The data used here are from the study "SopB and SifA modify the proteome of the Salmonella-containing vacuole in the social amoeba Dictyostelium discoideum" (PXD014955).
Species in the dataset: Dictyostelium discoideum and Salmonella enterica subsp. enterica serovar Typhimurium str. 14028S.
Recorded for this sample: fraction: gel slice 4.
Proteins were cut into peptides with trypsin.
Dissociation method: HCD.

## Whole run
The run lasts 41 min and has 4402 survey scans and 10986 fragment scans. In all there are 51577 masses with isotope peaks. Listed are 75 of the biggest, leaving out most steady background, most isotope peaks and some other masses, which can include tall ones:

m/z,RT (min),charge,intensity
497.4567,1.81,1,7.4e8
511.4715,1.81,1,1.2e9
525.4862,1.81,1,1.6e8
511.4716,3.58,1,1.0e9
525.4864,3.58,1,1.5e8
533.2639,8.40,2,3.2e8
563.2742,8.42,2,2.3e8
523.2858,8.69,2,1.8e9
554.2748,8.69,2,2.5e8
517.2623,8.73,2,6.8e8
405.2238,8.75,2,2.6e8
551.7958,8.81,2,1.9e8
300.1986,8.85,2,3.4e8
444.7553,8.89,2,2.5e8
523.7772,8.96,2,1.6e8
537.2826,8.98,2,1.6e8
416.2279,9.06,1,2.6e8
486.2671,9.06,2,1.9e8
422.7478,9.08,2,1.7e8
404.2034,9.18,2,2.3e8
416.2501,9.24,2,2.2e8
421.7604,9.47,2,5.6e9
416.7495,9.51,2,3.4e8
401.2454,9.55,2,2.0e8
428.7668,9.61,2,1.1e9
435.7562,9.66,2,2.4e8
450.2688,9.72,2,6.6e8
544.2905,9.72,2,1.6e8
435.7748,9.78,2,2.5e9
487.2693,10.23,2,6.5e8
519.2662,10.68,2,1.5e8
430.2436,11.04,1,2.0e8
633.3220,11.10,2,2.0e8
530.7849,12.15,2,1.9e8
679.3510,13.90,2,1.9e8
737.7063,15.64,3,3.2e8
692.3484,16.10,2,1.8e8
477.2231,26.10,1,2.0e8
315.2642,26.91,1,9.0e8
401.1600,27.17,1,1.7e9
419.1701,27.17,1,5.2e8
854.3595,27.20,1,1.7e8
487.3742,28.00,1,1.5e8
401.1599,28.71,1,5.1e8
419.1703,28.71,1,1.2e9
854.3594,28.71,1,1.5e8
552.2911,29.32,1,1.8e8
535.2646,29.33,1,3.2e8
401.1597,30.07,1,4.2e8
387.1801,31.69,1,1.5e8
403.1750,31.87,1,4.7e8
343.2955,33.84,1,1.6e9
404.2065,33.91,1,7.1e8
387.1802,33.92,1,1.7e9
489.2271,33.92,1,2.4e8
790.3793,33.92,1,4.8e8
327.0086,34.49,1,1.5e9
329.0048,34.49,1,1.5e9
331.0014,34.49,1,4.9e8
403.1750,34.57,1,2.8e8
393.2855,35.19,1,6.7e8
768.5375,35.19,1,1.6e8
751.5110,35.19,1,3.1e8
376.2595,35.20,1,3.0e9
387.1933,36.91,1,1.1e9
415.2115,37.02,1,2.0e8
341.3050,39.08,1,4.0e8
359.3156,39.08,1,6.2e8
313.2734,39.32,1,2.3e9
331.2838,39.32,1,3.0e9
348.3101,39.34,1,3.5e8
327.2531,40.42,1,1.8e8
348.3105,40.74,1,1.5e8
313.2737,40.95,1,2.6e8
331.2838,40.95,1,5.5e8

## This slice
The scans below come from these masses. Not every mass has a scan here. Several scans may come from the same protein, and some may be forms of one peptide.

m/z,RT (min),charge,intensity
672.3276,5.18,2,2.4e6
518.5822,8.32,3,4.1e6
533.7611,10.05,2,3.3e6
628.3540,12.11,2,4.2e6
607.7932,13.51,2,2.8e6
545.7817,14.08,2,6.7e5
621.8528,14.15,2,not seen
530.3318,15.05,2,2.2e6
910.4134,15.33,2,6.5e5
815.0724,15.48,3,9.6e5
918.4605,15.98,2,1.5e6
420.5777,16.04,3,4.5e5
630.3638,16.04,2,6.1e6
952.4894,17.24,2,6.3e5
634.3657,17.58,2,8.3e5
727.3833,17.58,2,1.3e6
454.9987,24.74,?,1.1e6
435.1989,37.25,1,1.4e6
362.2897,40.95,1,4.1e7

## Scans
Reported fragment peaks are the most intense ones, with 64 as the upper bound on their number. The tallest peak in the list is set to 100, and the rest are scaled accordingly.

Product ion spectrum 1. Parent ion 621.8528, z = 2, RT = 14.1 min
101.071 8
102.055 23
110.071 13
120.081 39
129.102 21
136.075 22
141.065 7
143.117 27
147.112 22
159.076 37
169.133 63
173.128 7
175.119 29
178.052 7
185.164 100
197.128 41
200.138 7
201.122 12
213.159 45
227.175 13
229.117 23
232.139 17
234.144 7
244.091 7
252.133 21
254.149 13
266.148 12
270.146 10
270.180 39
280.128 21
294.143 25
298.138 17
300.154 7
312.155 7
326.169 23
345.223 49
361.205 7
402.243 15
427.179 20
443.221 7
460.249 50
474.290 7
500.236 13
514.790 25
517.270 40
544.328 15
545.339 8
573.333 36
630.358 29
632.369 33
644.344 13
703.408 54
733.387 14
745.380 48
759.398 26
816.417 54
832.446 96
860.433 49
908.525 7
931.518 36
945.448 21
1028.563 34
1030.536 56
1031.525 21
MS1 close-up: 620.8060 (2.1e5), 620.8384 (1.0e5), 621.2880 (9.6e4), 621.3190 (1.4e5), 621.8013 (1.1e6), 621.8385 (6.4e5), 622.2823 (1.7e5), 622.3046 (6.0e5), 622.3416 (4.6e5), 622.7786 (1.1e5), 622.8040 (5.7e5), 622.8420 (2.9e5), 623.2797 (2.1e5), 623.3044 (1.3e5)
Assignments: 147.112 -> y1 +K; 361.205 -> y3 +VD; 474.290 -> y4 +L; 860.433 -> y8; 1030.536 -> y10 +GI; 213.159 -> b2 +LV; 270.180 -> b3 +G; 129.102 -> y1-H2O; 185.164 -> a2; 102.055 -> imm. E
Peptide call: LVGIGAEELVDK (98%)

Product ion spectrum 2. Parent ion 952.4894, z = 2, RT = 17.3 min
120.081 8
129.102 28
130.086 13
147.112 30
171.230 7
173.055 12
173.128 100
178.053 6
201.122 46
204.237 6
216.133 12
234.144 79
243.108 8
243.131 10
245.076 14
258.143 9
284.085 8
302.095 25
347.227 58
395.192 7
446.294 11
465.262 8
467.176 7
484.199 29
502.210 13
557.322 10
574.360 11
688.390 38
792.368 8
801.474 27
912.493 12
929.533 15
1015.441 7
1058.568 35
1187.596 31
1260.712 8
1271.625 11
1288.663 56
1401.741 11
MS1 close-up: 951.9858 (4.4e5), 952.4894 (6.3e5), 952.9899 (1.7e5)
Assignments: 147.112 -> y1 +K; 234.144 -> y2 +S; 347.227 -> y3 +I; 446.294 -> y4 +V; 574.360 -> y5 +Q; 688.390 -> y6 +N; 801.474 -> y7 +L; 929.533 -> y8 +Q; 465.262 -> y8++; 1058.568 -> y9 +E; 1187.596 -> y10 +E; 1288.663 -> y11 +T; 1401.741 -> y12 +L; 201.122 -> b2 +SI; 258.143 -> b3 +G; 502.210 -> b5 +DE; 129.102 -> y1-H2O; 130.086 -> y1-NH3; 216.133 -> y2-H2O; 557.322 -> y5-NH3; 912.493 -> y8-NH3; 1271.625 -> y11-NH3; 484.199 -> b5-H2O; 173.128 -> a2; 173.055 -> internal GD; 243.108 -> internal NQ; 243.131 -> internal EL; 245.076 -> internal DE; 284.085 -> internal GDE-H2O; 302.095 -> internal GDE
Peptide call: SIGDELTEEQLNQVISK at M+1 (99%)

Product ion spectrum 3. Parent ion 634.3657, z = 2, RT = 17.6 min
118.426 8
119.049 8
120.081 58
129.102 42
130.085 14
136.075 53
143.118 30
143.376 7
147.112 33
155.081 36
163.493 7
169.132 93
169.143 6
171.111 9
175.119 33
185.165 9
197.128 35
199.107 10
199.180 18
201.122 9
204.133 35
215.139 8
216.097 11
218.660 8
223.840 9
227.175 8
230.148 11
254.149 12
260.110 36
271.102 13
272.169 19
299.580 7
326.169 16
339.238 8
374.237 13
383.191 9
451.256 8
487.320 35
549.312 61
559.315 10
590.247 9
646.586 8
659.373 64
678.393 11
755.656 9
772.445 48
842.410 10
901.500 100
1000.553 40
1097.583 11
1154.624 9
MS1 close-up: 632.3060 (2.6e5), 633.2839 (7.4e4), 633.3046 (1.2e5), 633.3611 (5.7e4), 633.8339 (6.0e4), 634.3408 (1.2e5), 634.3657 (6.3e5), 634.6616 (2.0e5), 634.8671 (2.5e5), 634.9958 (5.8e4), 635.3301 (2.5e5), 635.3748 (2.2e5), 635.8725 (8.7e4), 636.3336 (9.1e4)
Assignments: 147.112 -> y1 +K; 204.133 -> y2 +G; 374.237 -> y4 +GL; 487.320 -> y5 +L; 659.373 -> y7 +GD; 772.445 -> y8 +L; 901.500 -> y9 +E; 451.256 -> y9++; 1000.553 -> y10 +V; 549.312 -> y11++ +P; 1154.624 -> y12 +G; 171.111 -> b2 +IG; 129.102 -> y1-H2O; 130.085 -> y1-NH3; 143.118 -> a2; 155.081 -> internal GP; 169.132 -> internal PV-CO; 197.128 -> internal PV; 254.149 -> internal GPV; 326.169 -> internal PVE; 383.191 -> internal GPVE
Peptide call: IGPVELGDLGLGK (99%)

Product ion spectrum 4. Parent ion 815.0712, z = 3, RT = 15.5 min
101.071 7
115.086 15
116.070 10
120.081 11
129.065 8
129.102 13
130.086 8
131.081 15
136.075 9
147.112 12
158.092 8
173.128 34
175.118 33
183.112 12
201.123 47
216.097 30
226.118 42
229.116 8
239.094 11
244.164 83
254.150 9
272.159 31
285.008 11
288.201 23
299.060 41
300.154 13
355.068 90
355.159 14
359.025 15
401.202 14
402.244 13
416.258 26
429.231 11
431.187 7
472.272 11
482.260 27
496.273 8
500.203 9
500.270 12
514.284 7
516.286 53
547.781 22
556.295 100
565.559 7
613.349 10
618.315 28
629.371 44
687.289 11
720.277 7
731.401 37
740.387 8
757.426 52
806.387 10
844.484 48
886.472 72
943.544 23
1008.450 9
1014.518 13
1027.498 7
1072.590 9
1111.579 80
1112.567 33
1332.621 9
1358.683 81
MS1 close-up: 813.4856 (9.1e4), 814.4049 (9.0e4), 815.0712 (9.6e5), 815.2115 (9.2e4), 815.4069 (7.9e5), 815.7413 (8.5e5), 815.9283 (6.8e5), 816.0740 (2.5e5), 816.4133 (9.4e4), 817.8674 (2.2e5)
Assignments: 175.118 -> y1 +R; 288.201 -> y2 +I; 402.244 -> y3 +N; 516.286 -> y4 +N; 629.371 -> y5 +L; 757.426 -> y6 +Q; 886.472 -> y7 +E; 1014.518 -> y8 +Q; 1111.579 -> y9 +P; 556.295 -> y9++; 201.123 -> b2 +VT; 429.231 -> b4 +LD; 500.270 -> b5 +A; 613.349 -> b6 +I; 1332.621 -> b13; 158.092 -> y1-NH3; 547.781 -> y9-NH3++; 183.112 -> b2-H2O; 482.260 -> b5-H2O; 173.128 -> a2; 472.272 -> a5; 216.097 -> internal SQ; 226.118 -> internal PQ; 229.116 -> internal LD; 254.150 -> internal AIS-H2O; 272.159 -> internal AIS; 300.154 -> internal LDA; 355.159 -> internal PQE; 401.202 -> internal TLDA; 431.187 -> internal SQNT; 101.071 -> imm. Q
Peptide call: VTLDAISQNTSSDPQEQLNNIR (99%)

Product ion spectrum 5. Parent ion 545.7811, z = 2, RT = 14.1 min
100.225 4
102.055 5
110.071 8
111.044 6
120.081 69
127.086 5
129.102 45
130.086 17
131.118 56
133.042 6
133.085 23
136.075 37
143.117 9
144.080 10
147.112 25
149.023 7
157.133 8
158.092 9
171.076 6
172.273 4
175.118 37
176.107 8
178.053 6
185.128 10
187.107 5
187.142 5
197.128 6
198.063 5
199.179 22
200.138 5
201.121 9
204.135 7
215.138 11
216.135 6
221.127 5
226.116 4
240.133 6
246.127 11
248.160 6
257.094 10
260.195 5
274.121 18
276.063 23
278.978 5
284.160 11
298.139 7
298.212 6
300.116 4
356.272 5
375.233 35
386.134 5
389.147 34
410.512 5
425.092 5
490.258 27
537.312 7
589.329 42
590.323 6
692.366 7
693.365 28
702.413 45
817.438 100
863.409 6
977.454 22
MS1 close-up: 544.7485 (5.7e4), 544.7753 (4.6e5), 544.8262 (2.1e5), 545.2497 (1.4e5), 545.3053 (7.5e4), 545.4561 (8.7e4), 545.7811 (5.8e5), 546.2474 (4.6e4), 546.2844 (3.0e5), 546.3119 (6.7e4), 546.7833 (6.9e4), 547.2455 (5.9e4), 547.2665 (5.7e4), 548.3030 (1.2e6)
Assignments: 175.118 -> y1 +R; 375.233 -> y3 +SL; 490.258 -> y4 +D; 589.329 -> y5 +V; 702.413 -> y6 +L; 817.438 -> y7 +D; 274.121 -> b2 +LC(+57.02); 389.147 -> b3 +D; 158.092 -> y1-NH3; 246.127 -> a2; 133.042 -> imm. C(cam)
Peptide call: LC(+57.02)DLVDSLR (99%)

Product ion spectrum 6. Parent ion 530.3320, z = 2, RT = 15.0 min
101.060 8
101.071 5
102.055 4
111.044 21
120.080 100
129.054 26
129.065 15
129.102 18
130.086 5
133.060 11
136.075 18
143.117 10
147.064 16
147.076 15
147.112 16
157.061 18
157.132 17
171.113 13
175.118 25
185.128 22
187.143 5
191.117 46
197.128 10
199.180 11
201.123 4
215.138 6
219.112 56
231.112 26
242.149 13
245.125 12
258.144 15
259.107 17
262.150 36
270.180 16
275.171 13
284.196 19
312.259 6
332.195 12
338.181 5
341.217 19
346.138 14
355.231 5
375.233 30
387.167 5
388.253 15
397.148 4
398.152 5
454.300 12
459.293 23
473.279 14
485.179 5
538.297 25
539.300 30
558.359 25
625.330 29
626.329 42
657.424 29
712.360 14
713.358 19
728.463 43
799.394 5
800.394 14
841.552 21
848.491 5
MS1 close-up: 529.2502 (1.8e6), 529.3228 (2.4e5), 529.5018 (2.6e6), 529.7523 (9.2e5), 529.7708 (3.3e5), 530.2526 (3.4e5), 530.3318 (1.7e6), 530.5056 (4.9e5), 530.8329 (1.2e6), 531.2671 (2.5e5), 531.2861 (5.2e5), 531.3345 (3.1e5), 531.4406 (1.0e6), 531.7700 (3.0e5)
Assignments: 147.112 -> y1 +K; 275.171 -> y2 +Q; 388.253 -> y3 +I; 459.293 -> y4 +A; 558.359 -> y5 +V; 657.424 -> y6 +V; 728.463 -> y7 +A; 841.552 -> y8 +I; 219.112 -> b2 +FA; 332.195 -> b3 +I; 129.102 -> y1-H2O; 130.086 -> y1-NH3; 258.144 -> y2-NH3; 191.117 -> a2; 270.180 -> internal AVV; 284.196 -> internal IAV; 341.217 -> internal AVVA; 355.231 -> internal AIAV; 101.071 -> imm. Q; 120.080 -> imm. F
Peptide call: FAIAVVAIQK (99%)

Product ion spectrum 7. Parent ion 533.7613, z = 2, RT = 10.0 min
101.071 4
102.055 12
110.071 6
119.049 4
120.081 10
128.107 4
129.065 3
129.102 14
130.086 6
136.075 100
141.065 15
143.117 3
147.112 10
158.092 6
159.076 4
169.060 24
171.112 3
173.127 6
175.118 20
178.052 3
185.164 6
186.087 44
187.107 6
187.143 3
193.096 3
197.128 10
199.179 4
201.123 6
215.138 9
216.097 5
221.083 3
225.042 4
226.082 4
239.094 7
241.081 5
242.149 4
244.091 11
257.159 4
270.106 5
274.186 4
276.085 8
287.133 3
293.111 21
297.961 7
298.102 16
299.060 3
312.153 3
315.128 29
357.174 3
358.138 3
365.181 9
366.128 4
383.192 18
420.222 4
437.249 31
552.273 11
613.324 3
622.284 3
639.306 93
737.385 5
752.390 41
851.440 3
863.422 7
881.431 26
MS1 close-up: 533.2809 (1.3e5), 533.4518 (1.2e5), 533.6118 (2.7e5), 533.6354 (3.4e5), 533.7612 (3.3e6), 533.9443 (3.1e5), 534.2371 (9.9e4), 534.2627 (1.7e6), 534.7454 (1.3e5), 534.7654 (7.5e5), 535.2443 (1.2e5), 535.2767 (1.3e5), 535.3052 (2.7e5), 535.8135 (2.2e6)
Assignments: 175.118 -> y1 +R; 274.186 -> y2 +V; 437.249 -> y3 +Y; 552.273 -> y4 +D; 639.306 -> y5 +S; 752.390 -> y6 +I; 881.431 -> y7 +E; 186.087 -> b2 +AN; 315.128 -> b3 +E; 257.159 -> y2-NH3; 420.222 -> y3-NH3; 622.284 -> y5-NH3; 863.422 -> y7-H2O; 169.060 -> b2-NH3; 298.102 -> b3-NH3; 158.092 -> a2; 287.133 -> a3; 173.127 -> internal IS-CO; 201.123 -> internal IS; 216.097 -> internal NE-CO; 226.082 -> internal NE-H2O; 244.091 -> internal NE; 357.174 -> internal NEI; 366.128 -> internal SDY; 102.055 -> imm. E; 136.075 -> imm. Y
Peptide call: ANEISDYVR (99%)

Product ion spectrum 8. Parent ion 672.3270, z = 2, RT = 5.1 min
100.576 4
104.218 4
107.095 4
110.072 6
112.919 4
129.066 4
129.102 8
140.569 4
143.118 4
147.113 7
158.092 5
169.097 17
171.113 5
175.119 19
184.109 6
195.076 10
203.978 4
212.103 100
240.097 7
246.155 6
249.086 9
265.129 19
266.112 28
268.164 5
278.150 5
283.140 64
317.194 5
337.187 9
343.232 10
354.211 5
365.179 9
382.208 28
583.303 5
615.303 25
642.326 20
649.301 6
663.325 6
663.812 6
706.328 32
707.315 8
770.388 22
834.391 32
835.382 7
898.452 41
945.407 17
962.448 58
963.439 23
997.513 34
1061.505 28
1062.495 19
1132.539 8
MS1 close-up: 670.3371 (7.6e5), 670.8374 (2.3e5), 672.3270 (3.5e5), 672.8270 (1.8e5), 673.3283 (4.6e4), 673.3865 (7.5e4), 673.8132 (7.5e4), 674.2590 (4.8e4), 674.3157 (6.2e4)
Assignments: 175.119 -> y1 +R; 246.155 -> y2 +A; 317.194 -> y3 +A; 649.301 -> y6 +AM(+15.99)N; 706.328 -> y7 +G; 834.391 -> y8 +Q; 962.448 -> y9 +Q; 1061.505 -> y10 +V; 1132.539 -> y11 +A; 615.303 -> y12++ +P; 212.103 -> b2 +NP; 283.140 -> b3 +A; 382.208 -> b4 +V; 158.092 -> y1-NH3; 642.326 -> y7-CH4SO; 770.388 -> y8-CH4SO; 898.452 -> y9-CH4SO; 945.407 -> y9-NH3; 997.513 -> y10-CH4SO; 583.303 -> y12-CH4SO++; 195.076 -> b2-NH3; 265.129 -> b3-H2O; 266.112 -> b3-NH3; 365.179 -> b4-NH3; 184.109 -> a2; 354.211 -> a4; 663.325 -> prec-H2O++; 663.812 -> prec-NH3++; 129.066 -> internal GA; 143.118 -> internal AV-CO; 169.097 -> internal PA; 171.113 -> internal AV; 268.164 -> internal PAV
Peptide call: NPAVQQGAM(+15.99)NAAR (99%)

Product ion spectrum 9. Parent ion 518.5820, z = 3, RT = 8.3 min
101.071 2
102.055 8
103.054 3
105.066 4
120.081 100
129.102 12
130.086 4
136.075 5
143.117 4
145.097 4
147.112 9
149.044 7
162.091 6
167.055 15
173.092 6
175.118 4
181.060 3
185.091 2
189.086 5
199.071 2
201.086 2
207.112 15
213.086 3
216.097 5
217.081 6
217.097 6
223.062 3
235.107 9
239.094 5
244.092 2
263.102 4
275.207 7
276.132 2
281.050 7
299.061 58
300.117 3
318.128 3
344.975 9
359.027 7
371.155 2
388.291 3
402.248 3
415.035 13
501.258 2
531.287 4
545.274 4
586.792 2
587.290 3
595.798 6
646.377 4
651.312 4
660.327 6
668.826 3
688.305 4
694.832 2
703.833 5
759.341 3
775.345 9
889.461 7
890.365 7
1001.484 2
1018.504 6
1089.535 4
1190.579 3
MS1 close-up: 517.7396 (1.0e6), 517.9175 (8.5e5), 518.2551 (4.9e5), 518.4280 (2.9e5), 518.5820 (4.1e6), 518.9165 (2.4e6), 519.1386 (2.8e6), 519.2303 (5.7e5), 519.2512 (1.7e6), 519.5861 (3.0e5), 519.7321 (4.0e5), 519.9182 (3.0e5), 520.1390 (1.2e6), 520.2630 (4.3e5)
Assignments: 147.112 -> y1 +K; 275.207 -> y2 +K; 388.291 -> y3 +I; 646.377 -> y5 +EE; 889.461 -> y7 +NE; 1018.504 -> y8 +E; 1089.535 -> y9 +A; 545.274 -> y9++; 1190.579 -> y10 +T; 595.798 -> y10++; 703.833 -> y12++ +SE; 235.107 -> b2 +FS; 129.102 -> y1-H2O; 130.086 -> y1-NH3; 1001.484 -> y8-NH3; 586.792 -> y10-H2O++; 651.312 -> y11-H2O++; 694.832 -> y12-H2O++; 217.097 -> b2-H2O; 207.112 -> a2; 145.097 -> internal TA-CO; 173.092 -> internal TA; 189.086 -> internal SE-CO; 199.071 -> internal SE-H2O; 201.086 -> internal AE; 216.097 -> internal EN-CO; 217.081 -> internal SE; 244.092 -> internal EN; 300.117 -> internal SET-H2O; 318.128 -> internal SET; 102.055 -> imm. E; 120.081 -> imm. F
Peptide call: FSETAENEEEIKK (99%)

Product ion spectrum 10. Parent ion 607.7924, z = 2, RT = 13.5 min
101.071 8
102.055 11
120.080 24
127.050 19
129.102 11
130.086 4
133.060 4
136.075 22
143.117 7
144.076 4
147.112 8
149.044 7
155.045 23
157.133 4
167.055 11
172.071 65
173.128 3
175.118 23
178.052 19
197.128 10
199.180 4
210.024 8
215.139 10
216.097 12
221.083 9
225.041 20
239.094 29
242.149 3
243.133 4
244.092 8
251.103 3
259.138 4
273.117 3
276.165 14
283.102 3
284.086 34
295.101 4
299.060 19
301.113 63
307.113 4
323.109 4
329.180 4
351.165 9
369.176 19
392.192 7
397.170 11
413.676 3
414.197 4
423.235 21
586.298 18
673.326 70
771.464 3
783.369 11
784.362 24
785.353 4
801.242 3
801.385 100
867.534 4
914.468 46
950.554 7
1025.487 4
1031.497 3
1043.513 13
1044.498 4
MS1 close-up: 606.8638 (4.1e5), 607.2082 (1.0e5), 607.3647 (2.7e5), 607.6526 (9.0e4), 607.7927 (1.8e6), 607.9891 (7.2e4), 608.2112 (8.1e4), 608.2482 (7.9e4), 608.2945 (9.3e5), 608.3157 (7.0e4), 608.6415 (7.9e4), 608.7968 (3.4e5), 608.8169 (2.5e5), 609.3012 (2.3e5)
Assignments: 175.118 -> y1 +R; 276.165 -> y2 +T; 423.235 -> y3 +F; 586.298 -> y4 +Y; 673.326 -> y5 +S; 801.385 -> y6 +Q; 914.468 -> y7 +L; 1043.513 -> y8 +E; 172.071 -> b2 +GN; 301.113 -> b3 +E; 414.197 -> b4 +L; 259.138 -> y2-NH3; 783.369 -> y6-H2O; 784.362 -> y6-NH3; 392.192 -> y6-H2O++; 155.045 -> b2-NH3; 283.102 -> b3-H2O; 284.086 -> b3-NH3; 397.170 -> b4-NH3; 144.076 -> a2; 273.117 -> a3; 215.139 -> internal EL-CO; 216.097 -> internal QS; 242.149 -> internal LQ; 243.133 -> internal EL; 244.092 -> internal NE; 251.103 -> internal SY; 329.180 -> internal LQS; 101.071 -> imm. Q; 102.055 -> imm. E; 120.080 -> imm. F; 136.075 -> imm. Y
Peptide call: GNELQSYFTR (99%)

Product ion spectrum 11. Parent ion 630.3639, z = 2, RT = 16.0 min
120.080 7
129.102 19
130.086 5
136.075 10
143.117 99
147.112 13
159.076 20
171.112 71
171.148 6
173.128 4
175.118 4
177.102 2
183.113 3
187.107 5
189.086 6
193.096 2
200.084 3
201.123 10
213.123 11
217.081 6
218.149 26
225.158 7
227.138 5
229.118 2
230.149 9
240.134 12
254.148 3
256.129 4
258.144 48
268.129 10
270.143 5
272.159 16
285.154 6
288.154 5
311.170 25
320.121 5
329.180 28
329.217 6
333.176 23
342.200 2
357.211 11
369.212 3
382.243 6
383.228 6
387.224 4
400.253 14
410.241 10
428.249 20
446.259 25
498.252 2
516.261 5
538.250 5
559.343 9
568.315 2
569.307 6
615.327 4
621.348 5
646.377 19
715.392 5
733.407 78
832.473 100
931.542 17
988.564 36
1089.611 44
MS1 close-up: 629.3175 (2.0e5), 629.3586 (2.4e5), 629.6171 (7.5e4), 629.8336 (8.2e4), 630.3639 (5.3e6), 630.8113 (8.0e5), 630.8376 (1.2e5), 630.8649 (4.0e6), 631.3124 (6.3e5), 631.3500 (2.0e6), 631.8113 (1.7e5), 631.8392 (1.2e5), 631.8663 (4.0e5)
Assignments: 147.112 -> y1 +K; 218.149 -> y2 +A; 333.176 -> y3 +D; 446.259 -> y4 +L; 559.343 -> y5 +I; 646.377 -> y6 +S; 733.407 -> y7 +S; 832.473 -> y8 +V; 931.542 -> y9 +V; 988.564 -> y10 +G; 1089.611 -> y11 +T; 171.112 -> b2 +AV; 272.159 -> b3 +T; 329.180 -> b4 +G; 428.249 -> b5 +V; 129.102 -> y1-H2O; 130.086 -> y1-NH3; 201.123 -> y2-NH3; 715.392 -> y7-H2O; 254.148 -> b3-H2O; 311.170 -> b4-H2O; 410.241 -> b5-H2O; 143.117 -> a2; 400.253 -> a5; 159.076 -> internal TG; 187.107 -> internal VS; 229.118 -> internal LD; 240.134 -> internal VTG-H2O; 258.144 -> internal VTG; 270.143 -> internal SSI-H2O; 288.154 -> internal SSI; 342.200 -> internal ILD; 357.211 -> internal VTGV; 387.224 -> internal VSSI
Peptide call: AVTGVVSSILDAK (99%)

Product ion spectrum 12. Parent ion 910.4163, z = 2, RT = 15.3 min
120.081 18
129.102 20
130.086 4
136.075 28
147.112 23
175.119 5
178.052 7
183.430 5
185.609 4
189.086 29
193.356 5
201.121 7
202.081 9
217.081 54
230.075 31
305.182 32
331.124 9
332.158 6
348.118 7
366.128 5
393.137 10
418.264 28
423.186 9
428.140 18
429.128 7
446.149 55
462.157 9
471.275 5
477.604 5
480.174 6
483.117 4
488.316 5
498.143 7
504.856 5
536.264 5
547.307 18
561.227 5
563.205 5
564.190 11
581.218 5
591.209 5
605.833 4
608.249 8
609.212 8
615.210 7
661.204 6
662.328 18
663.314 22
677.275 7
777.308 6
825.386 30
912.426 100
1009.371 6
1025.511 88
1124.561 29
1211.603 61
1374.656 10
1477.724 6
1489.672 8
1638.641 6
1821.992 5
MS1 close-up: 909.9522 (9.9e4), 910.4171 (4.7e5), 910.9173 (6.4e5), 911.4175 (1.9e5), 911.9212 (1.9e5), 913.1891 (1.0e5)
Assignments: 147.112 -> y1 +K; 305.182 -> y3 +SA; 418.264 -> y4 +L; 547.307 -> y5 +E; 662.328 -> y6 +D; 825.386 -> y7 +Y; 912.426 -> y8 +S; 1025.511 -> y9 +I; 1211.603 -> y11 +SV; 1374.656 -> y12 +Y; 217.081 -> b2 +SE; 331.124 -> b3 +N; 446.149 -> b4 +D; 609.212 -> b5 +Y; 129.102 -> y1-H2O; 130.086 -> y1-NH3; 201.121 -> y2-NH3; 428.140 -> b4-H2O; 429.128 -> b4-NH3; 591.209 -> b5-H2O; 777.308 -> b7-H2O; 189.086 -> a2; 581.218 -> a5; 202.081 -> internal ND-CO; 230.075 -> internal ND; 348.118 -> internal DYS-H2O; 366.128 -> internal DYS; 393.137 -> internal NDY; 136.075 -> imm. Y
Peptide call: SENDYSVISYDELSAK (99%)

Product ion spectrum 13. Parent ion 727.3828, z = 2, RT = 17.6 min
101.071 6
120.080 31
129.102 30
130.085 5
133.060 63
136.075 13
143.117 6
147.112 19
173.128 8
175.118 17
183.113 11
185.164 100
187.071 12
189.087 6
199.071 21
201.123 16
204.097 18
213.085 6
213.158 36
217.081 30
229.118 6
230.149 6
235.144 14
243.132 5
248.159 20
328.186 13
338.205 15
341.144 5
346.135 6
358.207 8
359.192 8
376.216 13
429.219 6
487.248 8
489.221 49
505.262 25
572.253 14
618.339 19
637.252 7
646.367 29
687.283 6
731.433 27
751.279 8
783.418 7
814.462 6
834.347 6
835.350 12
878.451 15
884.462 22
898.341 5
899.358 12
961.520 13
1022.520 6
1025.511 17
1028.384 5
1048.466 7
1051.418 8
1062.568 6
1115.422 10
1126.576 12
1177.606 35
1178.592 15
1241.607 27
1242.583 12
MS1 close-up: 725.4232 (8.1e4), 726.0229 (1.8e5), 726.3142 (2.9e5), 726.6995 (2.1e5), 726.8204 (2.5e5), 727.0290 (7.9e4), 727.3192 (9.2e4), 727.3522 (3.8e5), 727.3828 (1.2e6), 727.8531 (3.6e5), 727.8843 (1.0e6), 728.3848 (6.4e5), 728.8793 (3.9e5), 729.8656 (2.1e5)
Assignments: 147.112 -> y1 +K; 248.159 -> y2 +T; 376.216 -> y3 +Q; 505.262 -> y4 +E; 618.339 -> y5 +L; 731.433 -> y6 +L; 878.451 -> y7 +M(+15.99); 1025.511 -> y8 +F; 1126.576 -> y9 +T; 1241.607 -> y10 +D; 213.158 -> b2 +VL; 328.186 -> b3 +D; 129.102 -> y1-H2O; 130.085 -> y1-NH3; 230.149 -> y2-H2O; 358.207 -> y3-H2O; 359.192 -> y3-NH3; 487.248 -> y4-H2O; 814.462 -> y7-CH4SO; 1177.606 -> y10-CH4SO; 185.164 -> a2; 101.071 -> imm. Q; 120.080 -> imm. F
Peptide call: VLDTFM(+15.99)LLEQTK (99%)

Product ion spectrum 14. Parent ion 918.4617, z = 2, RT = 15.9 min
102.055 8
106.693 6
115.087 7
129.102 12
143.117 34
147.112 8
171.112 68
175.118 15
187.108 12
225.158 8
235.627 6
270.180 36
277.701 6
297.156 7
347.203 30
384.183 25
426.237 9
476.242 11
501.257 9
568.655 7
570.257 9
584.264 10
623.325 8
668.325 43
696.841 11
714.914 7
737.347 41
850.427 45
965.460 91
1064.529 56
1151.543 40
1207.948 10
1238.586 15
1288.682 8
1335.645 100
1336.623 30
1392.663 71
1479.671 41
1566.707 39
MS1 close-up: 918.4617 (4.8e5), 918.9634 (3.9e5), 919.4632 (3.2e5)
Assignments: 175.118 -> y1 +R; 347.203 -> y3 +TA; 476.242 -> y4 +E; 737.347 -> y6 +NF; 850.427 -> y7 +L; 965.460 -> y8 +D; 1064.529 -> y9 +V; 1151.543 -> y10 +S; 1238.586 -> y11 +S; 1335.645 -> y12 +P; 668.325 -> y12++; 1392.663 -> y13 +G; 696.841 -> y13++; 1479.671 -> y14 +S; 1566.707 -> y15 +S; 171.112 -> b2 +GL; 270.180 -> b3 +V; 501.257 -> b6 +SSG; 426.237 -> b5-H2O; 143.117 -> a2; 187.108 -> internal VS; 102.055 -> imm. E
Peptide call: GLVSSGPSSVDLNFETAR (99%)

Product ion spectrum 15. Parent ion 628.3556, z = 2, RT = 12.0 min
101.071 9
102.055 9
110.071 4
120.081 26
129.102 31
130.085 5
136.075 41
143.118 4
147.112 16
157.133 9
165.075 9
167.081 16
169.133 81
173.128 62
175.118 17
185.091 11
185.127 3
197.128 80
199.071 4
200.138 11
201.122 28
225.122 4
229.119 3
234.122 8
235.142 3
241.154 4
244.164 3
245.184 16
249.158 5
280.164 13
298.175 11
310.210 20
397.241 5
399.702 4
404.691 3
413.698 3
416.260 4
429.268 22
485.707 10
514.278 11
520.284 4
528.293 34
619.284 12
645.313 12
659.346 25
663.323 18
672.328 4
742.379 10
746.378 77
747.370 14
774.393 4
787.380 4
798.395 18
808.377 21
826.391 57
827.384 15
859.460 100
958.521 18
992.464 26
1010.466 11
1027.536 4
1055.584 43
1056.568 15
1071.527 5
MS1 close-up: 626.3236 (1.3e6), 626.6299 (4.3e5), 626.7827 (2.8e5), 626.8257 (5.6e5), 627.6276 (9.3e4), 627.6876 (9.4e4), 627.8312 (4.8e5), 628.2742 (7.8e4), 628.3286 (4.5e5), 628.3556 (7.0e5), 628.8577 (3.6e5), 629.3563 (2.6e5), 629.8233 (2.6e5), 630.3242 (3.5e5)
Assignments: 175.118 -> y1 +R; 416.260 -> y3 +LQ; 659.346 -> y6 +GGE; 746.378 -> y7 +S; 859.460 -> y8 +L; 958.521 -> y9 +V; 1055.584 -> y10 +P; 528.293 -> y10++; 201.122 -> b2 +TV; 298.175 -> b3 +P; 397.241 -> b4 +V; 280.164 -> b3-H2O; 173.128 -> a2; 310.210 -> internal PVL; 101.071 -> imm. Q; 102.055 -> imm. E
Peptide call: TVPVLSGGELQR (99%)

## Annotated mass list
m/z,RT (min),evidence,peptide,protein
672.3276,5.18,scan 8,NPAVQQGAM(+15.99)NAAR,BAR domain-containing protein (Q54KM5)
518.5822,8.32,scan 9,FSETAENEEEIKK,abcE1
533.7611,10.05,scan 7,ANEISDYVR,abpA
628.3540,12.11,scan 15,TVPVLSGGELQR,abcE1
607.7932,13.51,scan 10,GNELQSYFTR,abcE1
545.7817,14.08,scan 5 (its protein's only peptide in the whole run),LC(+57.02)DLVDSLR,PH domain-containing protein (Q54U56) (rests on one peptide)
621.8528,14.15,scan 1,LVGIGAEELVDK,abpA
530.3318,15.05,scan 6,FAIAVVAIQK,abcE1
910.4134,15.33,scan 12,SENDYSVISYDELSAK,abpA
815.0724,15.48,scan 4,VTLDAISQNTSSDPQEQLNNIR,abpA
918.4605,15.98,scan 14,GLVSSGPSSVDLNFETAR,BAR domain-containing protein (Q54KM5)
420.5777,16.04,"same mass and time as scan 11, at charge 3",AVTGVVSSILDAK,abcE1
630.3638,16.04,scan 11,AVTGVVSSILDAK,abcE1
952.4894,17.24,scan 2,SIGDELTEEQLNQVISK at M+1,abpA
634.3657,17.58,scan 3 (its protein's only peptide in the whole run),IGPVELGDLGLGK,Pseudouridine synthase RsuA/RluA-like domain-containing protein (Q54RS0) (rests on one peptide)
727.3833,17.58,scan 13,VLDTFM(+15.99)LLEQTK,abpA
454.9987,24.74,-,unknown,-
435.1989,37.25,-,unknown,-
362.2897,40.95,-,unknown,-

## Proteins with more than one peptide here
- Scans 1, 2, 4, 7, 12 and 13: 6 peptides of Alpha-actinin A (abpA, P05095). These scans cover residues 99-110, 257-268, 574-589, 625-655 and 760-776 of its 861 residues.
- Scans 6, 9, 10, 11 and 15: 5 peptides of RNaseL inhibitor-like protein (abcE1, Q8T8P2). These scans cover residues 149-158, 179-191, 213-234 and 333-345 of its 603 residues.
- Scans 8 and 14: 2 peptides of BAR domain-containing protein (DDB_G0287257, Q54KM5). These scans cover residues 10-27 and 474-486 of its 504 residues.